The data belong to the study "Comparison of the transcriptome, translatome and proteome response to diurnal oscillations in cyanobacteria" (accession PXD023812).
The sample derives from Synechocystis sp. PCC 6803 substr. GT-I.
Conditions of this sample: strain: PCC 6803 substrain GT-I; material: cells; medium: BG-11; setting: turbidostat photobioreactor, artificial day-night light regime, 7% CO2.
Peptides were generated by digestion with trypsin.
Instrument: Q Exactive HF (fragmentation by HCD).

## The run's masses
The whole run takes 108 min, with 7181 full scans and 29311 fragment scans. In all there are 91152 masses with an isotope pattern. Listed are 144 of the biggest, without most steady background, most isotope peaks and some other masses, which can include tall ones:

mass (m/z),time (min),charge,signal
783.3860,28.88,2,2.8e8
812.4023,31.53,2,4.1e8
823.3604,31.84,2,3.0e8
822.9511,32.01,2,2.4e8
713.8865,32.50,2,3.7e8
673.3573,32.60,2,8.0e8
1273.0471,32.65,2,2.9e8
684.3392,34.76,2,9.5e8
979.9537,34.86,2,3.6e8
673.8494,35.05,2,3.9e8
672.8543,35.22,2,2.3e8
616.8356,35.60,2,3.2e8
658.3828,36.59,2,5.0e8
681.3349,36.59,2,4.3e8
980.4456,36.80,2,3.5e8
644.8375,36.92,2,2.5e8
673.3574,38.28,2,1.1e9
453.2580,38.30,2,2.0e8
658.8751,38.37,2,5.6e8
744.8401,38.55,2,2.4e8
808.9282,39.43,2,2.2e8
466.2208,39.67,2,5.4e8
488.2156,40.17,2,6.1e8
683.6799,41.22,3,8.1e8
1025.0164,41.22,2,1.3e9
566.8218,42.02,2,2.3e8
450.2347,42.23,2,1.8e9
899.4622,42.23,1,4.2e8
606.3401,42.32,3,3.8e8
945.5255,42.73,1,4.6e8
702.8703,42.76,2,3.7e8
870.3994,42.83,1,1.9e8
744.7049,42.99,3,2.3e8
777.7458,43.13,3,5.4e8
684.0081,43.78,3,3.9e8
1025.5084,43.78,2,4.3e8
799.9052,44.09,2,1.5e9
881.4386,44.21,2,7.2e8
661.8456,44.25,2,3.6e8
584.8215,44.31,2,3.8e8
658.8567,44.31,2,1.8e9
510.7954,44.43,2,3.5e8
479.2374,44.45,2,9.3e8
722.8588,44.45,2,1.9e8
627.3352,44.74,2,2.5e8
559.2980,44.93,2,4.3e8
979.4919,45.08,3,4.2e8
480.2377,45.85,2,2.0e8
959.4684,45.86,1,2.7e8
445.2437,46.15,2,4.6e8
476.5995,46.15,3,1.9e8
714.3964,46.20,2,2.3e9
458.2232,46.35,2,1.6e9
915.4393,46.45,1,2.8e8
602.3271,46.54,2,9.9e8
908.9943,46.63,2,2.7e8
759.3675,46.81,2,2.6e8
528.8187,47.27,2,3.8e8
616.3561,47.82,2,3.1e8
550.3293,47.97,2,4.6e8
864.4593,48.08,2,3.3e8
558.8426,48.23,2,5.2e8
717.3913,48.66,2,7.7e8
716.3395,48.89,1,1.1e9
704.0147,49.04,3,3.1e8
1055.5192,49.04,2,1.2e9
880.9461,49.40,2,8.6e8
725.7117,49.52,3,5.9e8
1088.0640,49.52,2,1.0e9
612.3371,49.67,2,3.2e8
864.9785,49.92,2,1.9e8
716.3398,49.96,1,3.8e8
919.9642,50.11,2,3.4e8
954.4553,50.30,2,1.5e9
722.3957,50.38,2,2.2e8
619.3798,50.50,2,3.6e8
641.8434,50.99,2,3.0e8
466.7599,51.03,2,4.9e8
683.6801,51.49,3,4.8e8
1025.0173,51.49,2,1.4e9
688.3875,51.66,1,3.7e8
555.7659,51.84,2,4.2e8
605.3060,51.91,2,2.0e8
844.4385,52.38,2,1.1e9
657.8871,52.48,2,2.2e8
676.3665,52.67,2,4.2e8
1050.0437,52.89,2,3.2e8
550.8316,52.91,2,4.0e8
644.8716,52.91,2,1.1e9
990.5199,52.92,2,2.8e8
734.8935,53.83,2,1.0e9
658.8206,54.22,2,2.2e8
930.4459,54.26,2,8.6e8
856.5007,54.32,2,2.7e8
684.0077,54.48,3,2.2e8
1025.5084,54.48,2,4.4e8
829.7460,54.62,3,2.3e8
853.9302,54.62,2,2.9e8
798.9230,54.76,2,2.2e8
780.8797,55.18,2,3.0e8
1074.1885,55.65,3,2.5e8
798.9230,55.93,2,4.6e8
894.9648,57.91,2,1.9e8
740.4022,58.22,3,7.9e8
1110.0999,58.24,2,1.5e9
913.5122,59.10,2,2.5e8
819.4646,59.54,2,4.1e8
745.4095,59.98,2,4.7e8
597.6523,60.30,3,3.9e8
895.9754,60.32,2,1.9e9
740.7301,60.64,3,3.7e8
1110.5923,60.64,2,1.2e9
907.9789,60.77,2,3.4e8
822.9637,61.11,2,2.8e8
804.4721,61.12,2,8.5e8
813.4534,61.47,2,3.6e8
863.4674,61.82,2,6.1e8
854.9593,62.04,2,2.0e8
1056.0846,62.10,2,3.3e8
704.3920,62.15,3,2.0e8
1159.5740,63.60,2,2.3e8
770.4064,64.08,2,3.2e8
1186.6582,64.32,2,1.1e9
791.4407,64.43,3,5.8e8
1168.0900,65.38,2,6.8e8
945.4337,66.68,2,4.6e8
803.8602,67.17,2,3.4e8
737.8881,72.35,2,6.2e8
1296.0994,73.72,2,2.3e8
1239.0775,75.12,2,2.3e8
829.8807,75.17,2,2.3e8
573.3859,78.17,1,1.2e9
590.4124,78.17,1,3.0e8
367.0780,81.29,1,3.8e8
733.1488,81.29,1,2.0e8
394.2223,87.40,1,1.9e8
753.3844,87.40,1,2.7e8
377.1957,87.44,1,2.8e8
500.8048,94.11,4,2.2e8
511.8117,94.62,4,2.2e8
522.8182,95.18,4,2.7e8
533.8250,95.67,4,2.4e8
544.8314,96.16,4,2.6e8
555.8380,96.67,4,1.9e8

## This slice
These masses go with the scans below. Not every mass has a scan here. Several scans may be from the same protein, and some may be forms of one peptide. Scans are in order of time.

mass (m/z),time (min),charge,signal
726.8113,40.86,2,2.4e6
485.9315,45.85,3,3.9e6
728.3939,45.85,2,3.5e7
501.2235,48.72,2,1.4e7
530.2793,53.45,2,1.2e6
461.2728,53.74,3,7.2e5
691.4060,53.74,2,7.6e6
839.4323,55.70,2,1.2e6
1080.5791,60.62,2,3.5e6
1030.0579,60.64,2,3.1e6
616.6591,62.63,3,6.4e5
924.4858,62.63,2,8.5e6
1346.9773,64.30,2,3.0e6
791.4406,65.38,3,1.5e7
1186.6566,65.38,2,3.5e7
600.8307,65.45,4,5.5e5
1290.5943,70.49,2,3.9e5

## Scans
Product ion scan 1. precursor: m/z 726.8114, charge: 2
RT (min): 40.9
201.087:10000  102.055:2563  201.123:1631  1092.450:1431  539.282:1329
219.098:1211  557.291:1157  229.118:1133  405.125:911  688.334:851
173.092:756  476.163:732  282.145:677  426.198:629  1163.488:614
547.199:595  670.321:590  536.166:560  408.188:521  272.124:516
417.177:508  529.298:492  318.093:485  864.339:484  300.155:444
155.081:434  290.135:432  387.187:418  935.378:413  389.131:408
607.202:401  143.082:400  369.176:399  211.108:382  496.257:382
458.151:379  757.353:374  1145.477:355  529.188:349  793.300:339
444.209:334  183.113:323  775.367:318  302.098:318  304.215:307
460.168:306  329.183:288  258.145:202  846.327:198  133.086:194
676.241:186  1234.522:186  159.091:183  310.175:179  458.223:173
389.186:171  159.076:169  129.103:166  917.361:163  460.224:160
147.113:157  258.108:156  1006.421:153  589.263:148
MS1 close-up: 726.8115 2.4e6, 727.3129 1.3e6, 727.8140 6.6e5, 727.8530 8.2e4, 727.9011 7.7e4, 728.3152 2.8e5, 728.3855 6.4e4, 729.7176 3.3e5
Assigned peaks: 219.098 y2 | 290.135 y3 | 229.118 b2 | 300.155 b3 | 387.187 b4 | 444.209 b5 | 557.291 b6 | 688.334 b7 | 775.367 b8 | 1092.450 b11 | 1163.488 b12 | 1234.522 b13 | 201.087 y2-H2O | 272.124 y3-H2O | 211.108 b2-H2O | 282.145 b3-H2O | 369.176 b4-H2O | 426.198 b5-H2O | 539.282 b6-H2O | 670.321 b7-H2O | 757.353 b8-H2O | 1145.477 b12-H2O | 102.055 a1 | 201.123 a2 | 529.298 a6 | 143.082 internal AA | 159.076 internal AS | 258.108 internal DAA | 258.145 internal VAS | 302.098 internal DDA | 318.093 internal SDD | 329.183 internal ASGL | 389.131 internal SDDA | 389.186 internal SGLM | 405.125 internal SSDD
Plausible peptides:
#1 EVASGLMSSDDAAEA | near certain
Source protein: Allophycocyanin alpha chain (apcA, Q01951)

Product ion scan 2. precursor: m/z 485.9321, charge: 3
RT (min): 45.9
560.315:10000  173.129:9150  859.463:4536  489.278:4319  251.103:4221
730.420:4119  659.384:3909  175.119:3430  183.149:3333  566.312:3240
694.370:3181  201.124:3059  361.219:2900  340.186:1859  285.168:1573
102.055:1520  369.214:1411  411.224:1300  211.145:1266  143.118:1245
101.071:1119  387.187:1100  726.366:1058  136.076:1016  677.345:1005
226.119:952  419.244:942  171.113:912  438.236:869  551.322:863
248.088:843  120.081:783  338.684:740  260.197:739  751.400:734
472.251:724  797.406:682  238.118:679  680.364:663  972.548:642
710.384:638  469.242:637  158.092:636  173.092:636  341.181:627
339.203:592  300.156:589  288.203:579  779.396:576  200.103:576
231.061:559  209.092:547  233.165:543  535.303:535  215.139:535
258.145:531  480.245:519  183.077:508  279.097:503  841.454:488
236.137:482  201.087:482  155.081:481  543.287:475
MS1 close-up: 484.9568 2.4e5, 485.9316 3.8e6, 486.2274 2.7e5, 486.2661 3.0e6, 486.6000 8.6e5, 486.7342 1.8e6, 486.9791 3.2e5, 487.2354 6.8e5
Assigned peaks: 175.119 y1 | 361.219 y3 | 489.278 y4 | 560.315 y5 | 659.384 y6 | 730.420 y7 | 859.463 y8 | 972.548 y9 | 535.303 y10^2 | 201.124 b2 | 258.145 b3 | 387.187 b4 | 726.366 b7 | 797.406 b8 | 158.092 y1-NH3 | 472.251 y4-NH3 | 236.137 y4-H2O^2 | 543.287 y5-NH3 | 841.454 y8-H2O | 779.396 b8-H2O | 173.129 a2 | 143.118 internal LG-CO | 171.113 internal LG | 173.092 internal EA-CO | 183.077 internal EA-H2O | 183.149 internal PI-CO | 200.103 internal AQ | 201.087 internal EA | 211.145 internal PI | 300.156 internal LGT(+27.99) | 340.186 internal T(+27.99)PI | 411.224 internal PIEA | 101.071 imm. Q | 102.055 imm. E
Plausible peptides:
#1 SLGT(+27.99)PIEAVAQSVR | very likely
Source protein: Allophycocyanin alpha chain (apcA, Q01951)

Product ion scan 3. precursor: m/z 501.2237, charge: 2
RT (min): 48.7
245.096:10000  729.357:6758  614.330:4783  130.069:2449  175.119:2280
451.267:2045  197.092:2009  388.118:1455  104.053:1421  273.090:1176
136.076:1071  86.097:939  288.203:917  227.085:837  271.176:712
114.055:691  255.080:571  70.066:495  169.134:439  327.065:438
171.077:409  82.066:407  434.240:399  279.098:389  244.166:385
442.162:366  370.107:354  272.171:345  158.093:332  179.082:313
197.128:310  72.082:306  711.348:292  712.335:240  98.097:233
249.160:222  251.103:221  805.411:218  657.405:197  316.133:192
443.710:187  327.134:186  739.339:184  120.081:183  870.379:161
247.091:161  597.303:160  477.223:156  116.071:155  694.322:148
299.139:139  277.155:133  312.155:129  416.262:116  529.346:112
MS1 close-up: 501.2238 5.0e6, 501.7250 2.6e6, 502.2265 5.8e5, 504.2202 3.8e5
Assigned peaks: 175.119 y1 | 288.203 y2 | 451.267 y3 | 614.330 y4 | 729.357 y5 | 273.090 b2 | 388.118 b3 | 158.093 y1-NH3 | 271.176 y2-NH3 | 434.240 y3-NH3 | 597.303 y4-NH3 | 711.348 y5-H2O | 712.335 y5-NH3 | 255.080 b2-H2O | 370.107 b3-H2O | 114.055 a1 | 245.096 a2 | 249.160 internal YL-CO | 251.103 internal DY-CO | 277.155 internal YL | 279.098 internal DY | 299.139 internal YY-CO | 327.134 internal YY | 442.162 internal DYY | 86.097 imm. L/I | 104.053 imm. M | 136.076 imm. Y
Plausible peptides:
#1 (+26.02)-DMDYYLR | likely
Source protein: Allophycocyanin alpha chain (apcA, Q01951) (or a close relative), if the peptide is right

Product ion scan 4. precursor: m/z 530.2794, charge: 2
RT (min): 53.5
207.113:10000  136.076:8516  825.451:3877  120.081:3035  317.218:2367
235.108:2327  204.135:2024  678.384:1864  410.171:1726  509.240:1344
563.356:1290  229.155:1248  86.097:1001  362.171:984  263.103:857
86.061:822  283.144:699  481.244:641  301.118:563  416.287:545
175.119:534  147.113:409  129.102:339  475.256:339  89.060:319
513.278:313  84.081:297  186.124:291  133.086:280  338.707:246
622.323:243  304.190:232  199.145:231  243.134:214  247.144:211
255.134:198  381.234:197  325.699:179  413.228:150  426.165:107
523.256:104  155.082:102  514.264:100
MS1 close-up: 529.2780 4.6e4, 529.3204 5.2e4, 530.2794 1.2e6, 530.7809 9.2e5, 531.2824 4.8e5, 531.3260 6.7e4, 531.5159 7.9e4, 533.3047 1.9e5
Assigned peaks: 147.113 y1 | 204.135 y2 | 317.218 y3 | 416.287 y4 | 563.356 y5 | 678.384 y6 | 825.451 y7 | 413.228 y7^2 | 235.108 b2 | 129.102 y1-H2O | 186.124 y2-H2O | 207.113 a2 | 247.144 internal FV | 263.103 internal FD | 362.171 internal DFV | 410.171 internal FDF | 426.165 internal YFD | 475.256 internal DFVI | 509.240 internal FDFV | 84.081 imm. K-NH3 | 86.097 imm. L/I | 120.081 imm. F | 136.076 imm. Y
Plausible peptides:
#1 AYFDFVIGK | near certain
Source protein: Allophycocyanin alpha chain (apcA, Q01951)

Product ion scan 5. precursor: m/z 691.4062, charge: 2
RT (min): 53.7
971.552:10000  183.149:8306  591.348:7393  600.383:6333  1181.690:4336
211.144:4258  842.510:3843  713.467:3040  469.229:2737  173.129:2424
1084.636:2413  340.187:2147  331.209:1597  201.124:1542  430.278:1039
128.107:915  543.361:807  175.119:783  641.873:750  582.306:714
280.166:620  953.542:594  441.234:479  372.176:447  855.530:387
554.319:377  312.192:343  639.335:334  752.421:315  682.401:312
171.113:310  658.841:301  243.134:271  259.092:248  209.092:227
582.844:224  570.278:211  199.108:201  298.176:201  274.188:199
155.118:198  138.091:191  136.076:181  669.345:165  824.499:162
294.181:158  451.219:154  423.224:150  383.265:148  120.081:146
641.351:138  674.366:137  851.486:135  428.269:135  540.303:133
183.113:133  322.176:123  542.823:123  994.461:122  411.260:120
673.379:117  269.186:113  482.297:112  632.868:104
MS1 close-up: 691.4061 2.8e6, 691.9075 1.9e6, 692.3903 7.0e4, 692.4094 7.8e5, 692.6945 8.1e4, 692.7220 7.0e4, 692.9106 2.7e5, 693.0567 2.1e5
Assigned peaks: 175.119 y1 | 274.188 y2 | 331.209 y3 | 430.278 y4 | 543.361 y5 | 600.383 y6 | 713.467 y7 | 842.510 y8 | 971.552 y9 | 1084.636 y10 | 542.823 y10^2 | 1181.690 y11 | 591.348 y11^2 | 641.873 y12^2 | 201.124 b2 | 298.176 b3 | 411.260 b4 | 540.303 b5 | 669.345 b6 | 824.499 y8-H2O | 953.542 y9-H2O | 632.868 y12-H2O^2 | 183.113 b2-H2O | 280.166 b3-H2O | 173.129 a2 | 383.265 a4 | 641.351 a6 | 682.401 precursor-H2O^2 | 171.113 internal IG | 183.149 internal PI-CO | 199.108 internal TP | 211.144 internal PI | 243.134 internal IE | 259.092 internal EE | 294.181 internal TPI-H2O | 312.192 internal TPI | 322.176 internal PIE-H2O | 340.187 internal PIE | 372.176 internal IEE | 441.234 internal TPIE | 469.229 internal PIEE | 639.335 internal PIEEIG
Plausible peptides:
#1 VTPIEEIGLVGVR | near certain
Source protein: Allophycocyanin alpha chain (apcA, Q01951)

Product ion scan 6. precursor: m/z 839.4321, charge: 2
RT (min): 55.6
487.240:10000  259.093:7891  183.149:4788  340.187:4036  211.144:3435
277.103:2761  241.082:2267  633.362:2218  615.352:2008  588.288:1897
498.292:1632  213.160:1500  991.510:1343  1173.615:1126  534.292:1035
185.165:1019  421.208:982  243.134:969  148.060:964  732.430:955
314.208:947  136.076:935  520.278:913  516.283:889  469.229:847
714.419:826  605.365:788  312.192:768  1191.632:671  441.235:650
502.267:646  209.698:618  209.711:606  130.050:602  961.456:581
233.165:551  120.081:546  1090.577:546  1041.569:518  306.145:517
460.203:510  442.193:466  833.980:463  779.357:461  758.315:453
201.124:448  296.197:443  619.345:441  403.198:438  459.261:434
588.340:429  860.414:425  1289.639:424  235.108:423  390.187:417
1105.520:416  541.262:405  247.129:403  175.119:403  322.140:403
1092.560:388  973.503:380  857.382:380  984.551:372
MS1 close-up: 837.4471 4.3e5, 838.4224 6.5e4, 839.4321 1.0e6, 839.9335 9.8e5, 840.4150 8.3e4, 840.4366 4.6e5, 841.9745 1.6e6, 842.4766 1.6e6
Assigned peaks: 148.060 y1 | 277.103 y2 | 390.187 y3 | 487.240 y4 | 588.288 y5 | 213.160 b2 | 314.208 b3 | 534.292 b5 | 633.362 b6 | 732.430 b7 | 991.510 b10 | 1090.577 b11 | 1191.632 b12 | 130.050 y1-H2O | 259.093 y2-H2O | 469.229 y4-H2O | 296.197 b3-H2O | 459.261 b4-H2O | 516.283 b5-H2O | 615.352 b6-H2O | 714.419 b7-H2O | 973.503 b10-H2O | 1173.615 b12-H2O | 185.165 a2 | 605.365 a6 | 183.149 internal PI-CO | 201.124 internal VT | 211.144 internal PI | 243.134 internal IE | 312.192 internal TPI | 322.140 internal TYG | 340.187 internal PIE | 421.208 internal VTYG | 441.235 internal TPIE | 136.076 imm. Y
Plausible peptides:
#1 LVTYGVVSGDVTPIEE | near certain
Source protein: Allophycocyanin alpha chain (apcA, Q01951)

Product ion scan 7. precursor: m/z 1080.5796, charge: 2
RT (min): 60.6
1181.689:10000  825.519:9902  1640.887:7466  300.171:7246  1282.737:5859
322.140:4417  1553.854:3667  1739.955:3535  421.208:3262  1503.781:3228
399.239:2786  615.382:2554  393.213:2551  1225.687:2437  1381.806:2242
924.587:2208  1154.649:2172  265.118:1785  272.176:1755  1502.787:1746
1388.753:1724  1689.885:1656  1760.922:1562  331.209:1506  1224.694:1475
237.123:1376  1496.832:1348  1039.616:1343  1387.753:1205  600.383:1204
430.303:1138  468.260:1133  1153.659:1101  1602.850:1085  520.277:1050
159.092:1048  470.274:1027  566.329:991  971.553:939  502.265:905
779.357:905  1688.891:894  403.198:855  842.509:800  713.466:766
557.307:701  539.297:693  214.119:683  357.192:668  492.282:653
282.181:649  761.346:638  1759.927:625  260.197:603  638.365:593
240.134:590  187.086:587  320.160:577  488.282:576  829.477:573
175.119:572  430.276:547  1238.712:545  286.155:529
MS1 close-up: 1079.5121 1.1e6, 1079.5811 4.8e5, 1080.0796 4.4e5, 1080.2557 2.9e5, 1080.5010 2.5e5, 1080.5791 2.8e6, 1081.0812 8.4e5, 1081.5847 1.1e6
Compared with scan 5, this peptide measures about 778.35 Da heavier. Shared peaks include scan 5's y1, y3, y4, y6, y7, y8, y9 and y11.
Assigned peaks: 175.119 y1 | 331.209 y3 | 430.276 y4 | 600.383 y6 | 713.466 y7 | 842.509 y8 | 971.553 y9 | 1181.689 y11 | 1282.737 y12 | 1381.806 y13 | 1496.832 y14 | 1553.854 y15 | 1640.887 y16 | 1739.955 y17 | 265.118 b2 | 322.140 b3 | 421.208 b4 | 520.277 b5 | 779.357 b8 | 403.198 b4-H2O | 502.265 b5-H2O | 761.346 b8-H2O | 237.123 a2 | 393.213 a4 | 492.282 a5 | 320.160 internal YGV
Plausible peptides:
#1 TYGVVSGDVTPIEEIGLVGVR | near certain
Source protein: Allophycocyanin alpha chain (apcA, Q01951)

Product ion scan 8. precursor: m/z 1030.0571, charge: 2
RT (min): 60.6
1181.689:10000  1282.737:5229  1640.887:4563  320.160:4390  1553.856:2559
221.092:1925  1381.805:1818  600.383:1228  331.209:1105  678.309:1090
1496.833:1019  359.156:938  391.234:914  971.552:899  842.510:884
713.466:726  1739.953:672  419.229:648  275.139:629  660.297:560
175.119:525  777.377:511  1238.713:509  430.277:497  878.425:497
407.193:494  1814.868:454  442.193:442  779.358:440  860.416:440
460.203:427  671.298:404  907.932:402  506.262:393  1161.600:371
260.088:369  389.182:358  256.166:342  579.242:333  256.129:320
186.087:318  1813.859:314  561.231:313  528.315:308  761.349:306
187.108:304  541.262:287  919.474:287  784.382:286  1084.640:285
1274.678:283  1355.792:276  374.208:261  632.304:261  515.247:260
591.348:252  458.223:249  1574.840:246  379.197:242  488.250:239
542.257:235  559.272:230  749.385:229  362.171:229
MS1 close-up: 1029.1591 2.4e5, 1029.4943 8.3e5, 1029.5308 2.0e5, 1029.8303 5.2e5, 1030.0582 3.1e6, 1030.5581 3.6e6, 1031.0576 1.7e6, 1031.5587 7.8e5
Against scan 7, the neutral mass is about 101.05 Da lighter. The peaks in common include scan 7's y9, y11, y12, y13, y14, y15, y16 and y17. Shifted by that mass: that scan's b3 to 221.092 (b2 here), b4 to 320.160 (b3 here), b5 to 419.229 (b4 here), b8 to 678.309 (b7 here).
Assigned peaks: 175.119 y1 | 331.209 y3 | 430.277 y4 | 600.383 y6 | 713.466 y7 | 842.510 y8 | 971.552 y9 | 1084.640 y10 | 1181.689 y11 | 591.348 y11^2 | 1282.737 y12 | 1381.805 y13 | 1496.833 y14 | 1553.856 y15 | 1640.887 y16 | 1739.953 y17 | 221.092 b2 | 320.160 b3 | 419.229 b4 | 506.262 b5 | 678.309 b7 | 777.377 b8 | 878.425 b9 | 488.250 b5-H2O | 660.297 b7-H2O | 860.416 b9-H2O | 391.234 a4 | 749.385 a8 | 187.108 internal VS | 256.166 internal GVV | 260.088 internal SGD | 359.156 internal VSGD
Plausible peptides:
#1 YGVVSGDVTPIEEIGLVGVR | near certain
Source protein: Allophycocyanin alpha chain (apcA, Q01951)

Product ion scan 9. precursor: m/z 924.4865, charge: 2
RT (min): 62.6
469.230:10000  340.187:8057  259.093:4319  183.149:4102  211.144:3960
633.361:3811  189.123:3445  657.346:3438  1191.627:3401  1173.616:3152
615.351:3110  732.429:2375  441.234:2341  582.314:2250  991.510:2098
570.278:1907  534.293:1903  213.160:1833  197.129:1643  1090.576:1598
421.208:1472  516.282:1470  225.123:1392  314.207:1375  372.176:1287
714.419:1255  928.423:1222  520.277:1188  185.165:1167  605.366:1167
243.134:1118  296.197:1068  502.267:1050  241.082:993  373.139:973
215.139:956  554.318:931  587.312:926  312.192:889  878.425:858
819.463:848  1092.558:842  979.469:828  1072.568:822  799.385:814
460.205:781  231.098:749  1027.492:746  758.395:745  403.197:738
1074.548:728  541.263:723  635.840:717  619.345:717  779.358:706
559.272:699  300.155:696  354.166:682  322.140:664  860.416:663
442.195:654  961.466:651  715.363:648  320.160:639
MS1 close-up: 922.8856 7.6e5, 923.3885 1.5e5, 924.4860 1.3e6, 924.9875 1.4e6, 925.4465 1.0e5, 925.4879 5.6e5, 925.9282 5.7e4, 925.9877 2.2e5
Against scan 6, this peptide measures about 170.11 Da heavier. Recurring here: scan 6's b2, b3, b5, b6, b7, b10, b11 and b12. Moved by the same mass: scan 6's y4 to 657.346 (y6 here), y5 to 758.395 (y7 here).
Assigned peaks: 189.123 y2 | 657.346 y6 | 758.395 y7 | 213.160 b2 | 314.207 b3 | 534.293 b5 | 633.361 b6 | 732.429 b7 | 819.463 b8 | 991.510 b10 | 1090.576 b11 | 1191.627 b12 | 300.155 y3-H2O | 296.197 b3-H2O | 516.282 b5-H2O | 615.351 b6-H2O | 714.419 b7-H2O | 1072.568 b11-H2O | 1173.616 b12-H2O | 185.165 a2 | 605.366 a6 | 312.192 internal TPI | 320.160 internal YGV | 322.140 internal TYG | 340.187 internal PIE | 354.166 internal IEE-H2O | 372.176 internal IEE | 421.208 internal VTYG | 441.234 internal TPIE | 469.230 internal PIEE | 582.314 internal PIEEI
Plausible peptides:
#1 LVTYGVVSGDVTPIEEIG | near certain
Source protein: Allophycocyanin alpha chain (apcA, Q01951)

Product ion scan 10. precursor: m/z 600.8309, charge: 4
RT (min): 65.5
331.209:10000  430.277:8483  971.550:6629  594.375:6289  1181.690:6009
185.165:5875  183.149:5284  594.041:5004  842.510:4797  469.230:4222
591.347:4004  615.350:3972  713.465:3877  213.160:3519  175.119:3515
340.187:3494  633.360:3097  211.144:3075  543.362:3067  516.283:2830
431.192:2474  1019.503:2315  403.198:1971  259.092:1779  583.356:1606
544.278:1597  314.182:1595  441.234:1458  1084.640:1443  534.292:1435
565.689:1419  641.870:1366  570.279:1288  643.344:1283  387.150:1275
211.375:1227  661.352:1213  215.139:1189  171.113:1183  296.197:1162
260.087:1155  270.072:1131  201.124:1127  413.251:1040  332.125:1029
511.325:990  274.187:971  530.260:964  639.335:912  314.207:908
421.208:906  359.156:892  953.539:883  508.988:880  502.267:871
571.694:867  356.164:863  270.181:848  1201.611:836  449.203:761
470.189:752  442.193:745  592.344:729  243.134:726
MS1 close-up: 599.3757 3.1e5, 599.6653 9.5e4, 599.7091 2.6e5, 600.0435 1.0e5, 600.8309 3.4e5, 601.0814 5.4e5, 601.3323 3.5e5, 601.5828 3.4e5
Against scan 7, the neutral mass is about 240.15 Da heavier. Shared peaks include that scan's y1, y3, y4, y7, y8, y9 and y11. Moved by the same mass: that scan's b8 to 1019.503 (b10 here).
Assigned peaks: 175.119 y1 | 274.187 y2 | 331.209 y3 | 430.277 y4 | 543.362 y5 | 713.465 y7 | 842.510 y8 | 971.550 y9 | 1084.640 y10 | 1181.690 y11 | 591.347 y11^2 | 641.870 y12^2 | 213.160 b2 | 314.207 b3 | 534.292 b5 | 633.360 b6 | 1019.503 b10 | 314.182 y3-NH3 | 413.251 y4-NH3 | 583.356 y6-NH3 | 953.539 y9-H2O | 296.197 b3-H2O | 516.283 b5-H2O | 615.350 b6-H2O | 1201.611 b12-H2O | 185.165 a2 | 171.113 internal IG | 183.149 internal PI-CO | 201.124 internal VT | 211.144 internal PI | 215.139 internal IE-CO | 243.134 internal IE | 259.092 internal EE | 270.181 internal GLV | 340.187 internal PIE | 387.150 internal VS(+27.99)GD | 421.208 internal VTYG | 441.234 internal TPIE | 469.230 internal PIEE | 639.335 internal PIEEIG
Plausible peptides:
#1 LVTYGVVS(+27.99)GDVTPIEEIGLVGVR | likely
Source protein: Allophycocyanin alpha chain (apcA, Q01951), if the peptide is right

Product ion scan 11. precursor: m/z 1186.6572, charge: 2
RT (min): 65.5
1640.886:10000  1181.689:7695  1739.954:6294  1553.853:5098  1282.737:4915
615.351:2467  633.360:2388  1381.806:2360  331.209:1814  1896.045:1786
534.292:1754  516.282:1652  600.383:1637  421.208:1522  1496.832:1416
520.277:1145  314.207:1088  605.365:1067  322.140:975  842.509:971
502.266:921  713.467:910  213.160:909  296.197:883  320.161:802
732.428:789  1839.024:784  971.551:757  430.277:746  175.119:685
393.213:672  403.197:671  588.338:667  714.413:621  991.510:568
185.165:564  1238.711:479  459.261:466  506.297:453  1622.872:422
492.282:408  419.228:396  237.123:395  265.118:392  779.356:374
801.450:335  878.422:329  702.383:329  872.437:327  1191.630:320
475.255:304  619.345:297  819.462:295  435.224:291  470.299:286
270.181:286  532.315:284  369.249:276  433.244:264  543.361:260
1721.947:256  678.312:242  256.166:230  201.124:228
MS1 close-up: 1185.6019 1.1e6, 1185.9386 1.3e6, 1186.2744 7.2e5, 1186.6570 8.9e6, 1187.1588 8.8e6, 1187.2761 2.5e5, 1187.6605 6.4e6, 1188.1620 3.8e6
Against scan 7, the neutral mass is about 212.16 Da heavier. The peaks in common include that scan's y9, y11, y12, y13, y14, y15, y16 and y17. Shifted by that mass: that scan's b3 to 534.292 (b5 here), b4 to 633.360 (b6 here), b5 to 732.428 (b7 here), b8 to 991.510 (b10 here).
Assigned peaks: 175.119 y1 | 331.209 y3 | 430.277 y4 | 543.361 y5 | 600.383 y6 | 713.467 y7 | 842.509 y8 | 971.551 y9 | 1181.689 y11 | 1282.737 y12 | 1381.806 y13 | 1496.832 y14 | 1553.853 y15 | 1640.886 y16 | 1739.954 y17 | 1839.024 y18 | 1896.045 y19 | 213.160 b2 | 314.207 b3 | 534.292 b5 | 633.360 b6 | 732.428 b7 | 819.462 b8 | 991.510 b10 | 1191.630 b12 | 1622.872 y16-H2O | 1721.947 y17-H2O | 296.197 b3-H2O | 459.261 b4-H2O | 516.282 b5-H2O | 615.351 b6-H2O | 714.413 b7-H2O | 801.450 b8-H2O | 185.165 a2 | 506.297 a5 | 605.365 a6 | 201.124 internal VT | 237.123 internal TY-CO | 256.166 internal GVV | 265.118 internal TY | 270.181 internal GLV | 320.161 internal YGV | 322.140 internal TYG | 369.249 internal LVGV | 419.228 internal YGVV | 421.208 internal VTYG
Plausible peptides:
#1 LVTYGVVSGDVTPIEEIGLVGVR | near certain
Source protein: Allophycocyanin alpha chain (apcA, Q01951)

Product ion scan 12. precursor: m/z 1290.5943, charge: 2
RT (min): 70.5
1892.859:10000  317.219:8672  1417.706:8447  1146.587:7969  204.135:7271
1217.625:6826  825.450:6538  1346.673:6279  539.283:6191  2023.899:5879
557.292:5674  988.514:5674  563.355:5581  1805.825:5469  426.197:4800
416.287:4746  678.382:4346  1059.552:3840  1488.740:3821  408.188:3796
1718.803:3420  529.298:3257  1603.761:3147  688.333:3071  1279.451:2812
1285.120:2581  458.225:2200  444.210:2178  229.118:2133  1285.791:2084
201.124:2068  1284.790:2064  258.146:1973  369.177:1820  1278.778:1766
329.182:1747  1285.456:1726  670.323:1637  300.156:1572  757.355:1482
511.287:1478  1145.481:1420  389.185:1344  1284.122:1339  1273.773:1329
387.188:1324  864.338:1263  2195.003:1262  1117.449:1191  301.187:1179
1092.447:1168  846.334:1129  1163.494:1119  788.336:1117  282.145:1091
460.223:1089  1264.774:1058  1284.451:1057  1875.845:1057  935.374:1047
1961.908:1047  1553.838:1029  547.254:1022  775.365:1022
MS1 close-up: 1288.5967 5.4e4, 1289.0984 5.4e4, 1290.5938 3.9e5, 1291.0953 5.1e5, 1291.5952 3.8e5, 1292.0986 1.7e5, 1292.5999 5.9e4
Compared with scan 1, this peptide measures about 1127.57 Da heavier. The peaks in common include scan 1's b3, b4, b5, b6, b7, b8, b11 and b12. Moved by the same mass: that scan's y2 to 1346.673 (y12 here), y3 to 1417.706 (y13 here).
Assigned peaks: 204.135 y2 | 317.219 y3 | 416.287 y4 | 563.355 y5 | 678.382 y6 | 825.450 y7 | 988.514 y8 | 1059.552 y9 | 1146.587 y10 | 1217.625 y11 | 1346.673 y12 | 1417.706 y13 | 1488.740 y14 | 1603.761 y15 | 1718.803 y16 | 1805.825 y17 | 1892.859 y18 | 2023.899 y19 | 229.118 b2 | 300.156 b3 | 387.188 b4 | 444.210 b5 | 557.292 b6 | 688.333 b7 | 775.365 b8 | 1092.447 b11 | 1163.494 b12 | 1875.845 y18-NH3 | 282.145 b3-H2O | 369.177 b4-H2O | 426.197 b5-H2O | 539.283 b6-H2O | 670.323 b7-H2O | 757.355 b8-H2O | 1145.481 b12-H2O | 201.124 a2 | 529.298 a6 | 258.146 internal VAS | 329.182 internal ASGL | 389.185 internal SGLM
Plausible peptides:
#1 EVASGLMSSDDAAEASAYFDFVIGK | near certain
Source protein: Allophycocyanin alpha chain (apcA, Q01951)

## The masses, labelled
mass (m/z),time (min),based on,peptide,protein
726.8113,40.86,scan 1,EVASGLMSSDDAAEA,apcA
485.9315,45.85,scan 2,SLGT(+27.99)PIEAVAQSVR,apcA
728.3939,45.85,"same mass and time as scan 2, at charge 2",SLGT(+27.99)PIEAVAQSVR,apcA
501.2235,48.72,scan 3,(+26.02)-DMDYYLR (uncertain),"apcA (or a close relative), if the peptide is right"
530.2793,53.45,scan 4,AYFDFVIGK,apcA
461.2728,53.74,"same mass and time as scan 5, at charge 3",VTPIEEIGLVGVR,apcA
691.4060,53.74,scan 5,VTPIEEIGLVGVR,apcA
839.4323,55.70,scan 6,LVTYGVVSGDVTPIEE,apcA
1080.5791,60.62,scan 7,TYGVVSGDVTPIEEIGLVGVR,apcA
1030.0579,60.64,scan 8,YGVVSGDVTPIEEIGLVGVR,apcA
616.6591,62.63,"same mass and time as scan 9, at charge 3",LVTYGVVSGDVTPIEEIG,apcA
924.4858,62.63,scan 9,LVTYGVVSGDVTPIEEIG,apcA
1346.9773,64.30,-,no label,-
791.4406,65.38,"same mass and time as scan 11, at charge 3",LVTYGVVSGDVTPIEEIGLVGVR,apcA
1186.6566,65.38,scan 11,LVTYGVVSGDVTPIEEIGLVGVR,apcA
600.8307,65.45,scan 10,LVTYGVVS(+27.99)GDVTPIEEIGLVGVR (uncertain),"apcA, if the peptide is right"
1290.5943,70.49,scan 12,EVASGLMSSDDAAEASAYFDFVIGK,apcA

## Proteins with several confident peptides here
- Scans 1, 2, 4, 5, 6, 7, 8, 9, 11 and 12: 10 peptides of Allophycocyanin alpha chain (apcA, Q01951). These scans cover residues 91-113, 118-131 and 135-159 of its 161 residues. Scans 3 and 10 may belong here too.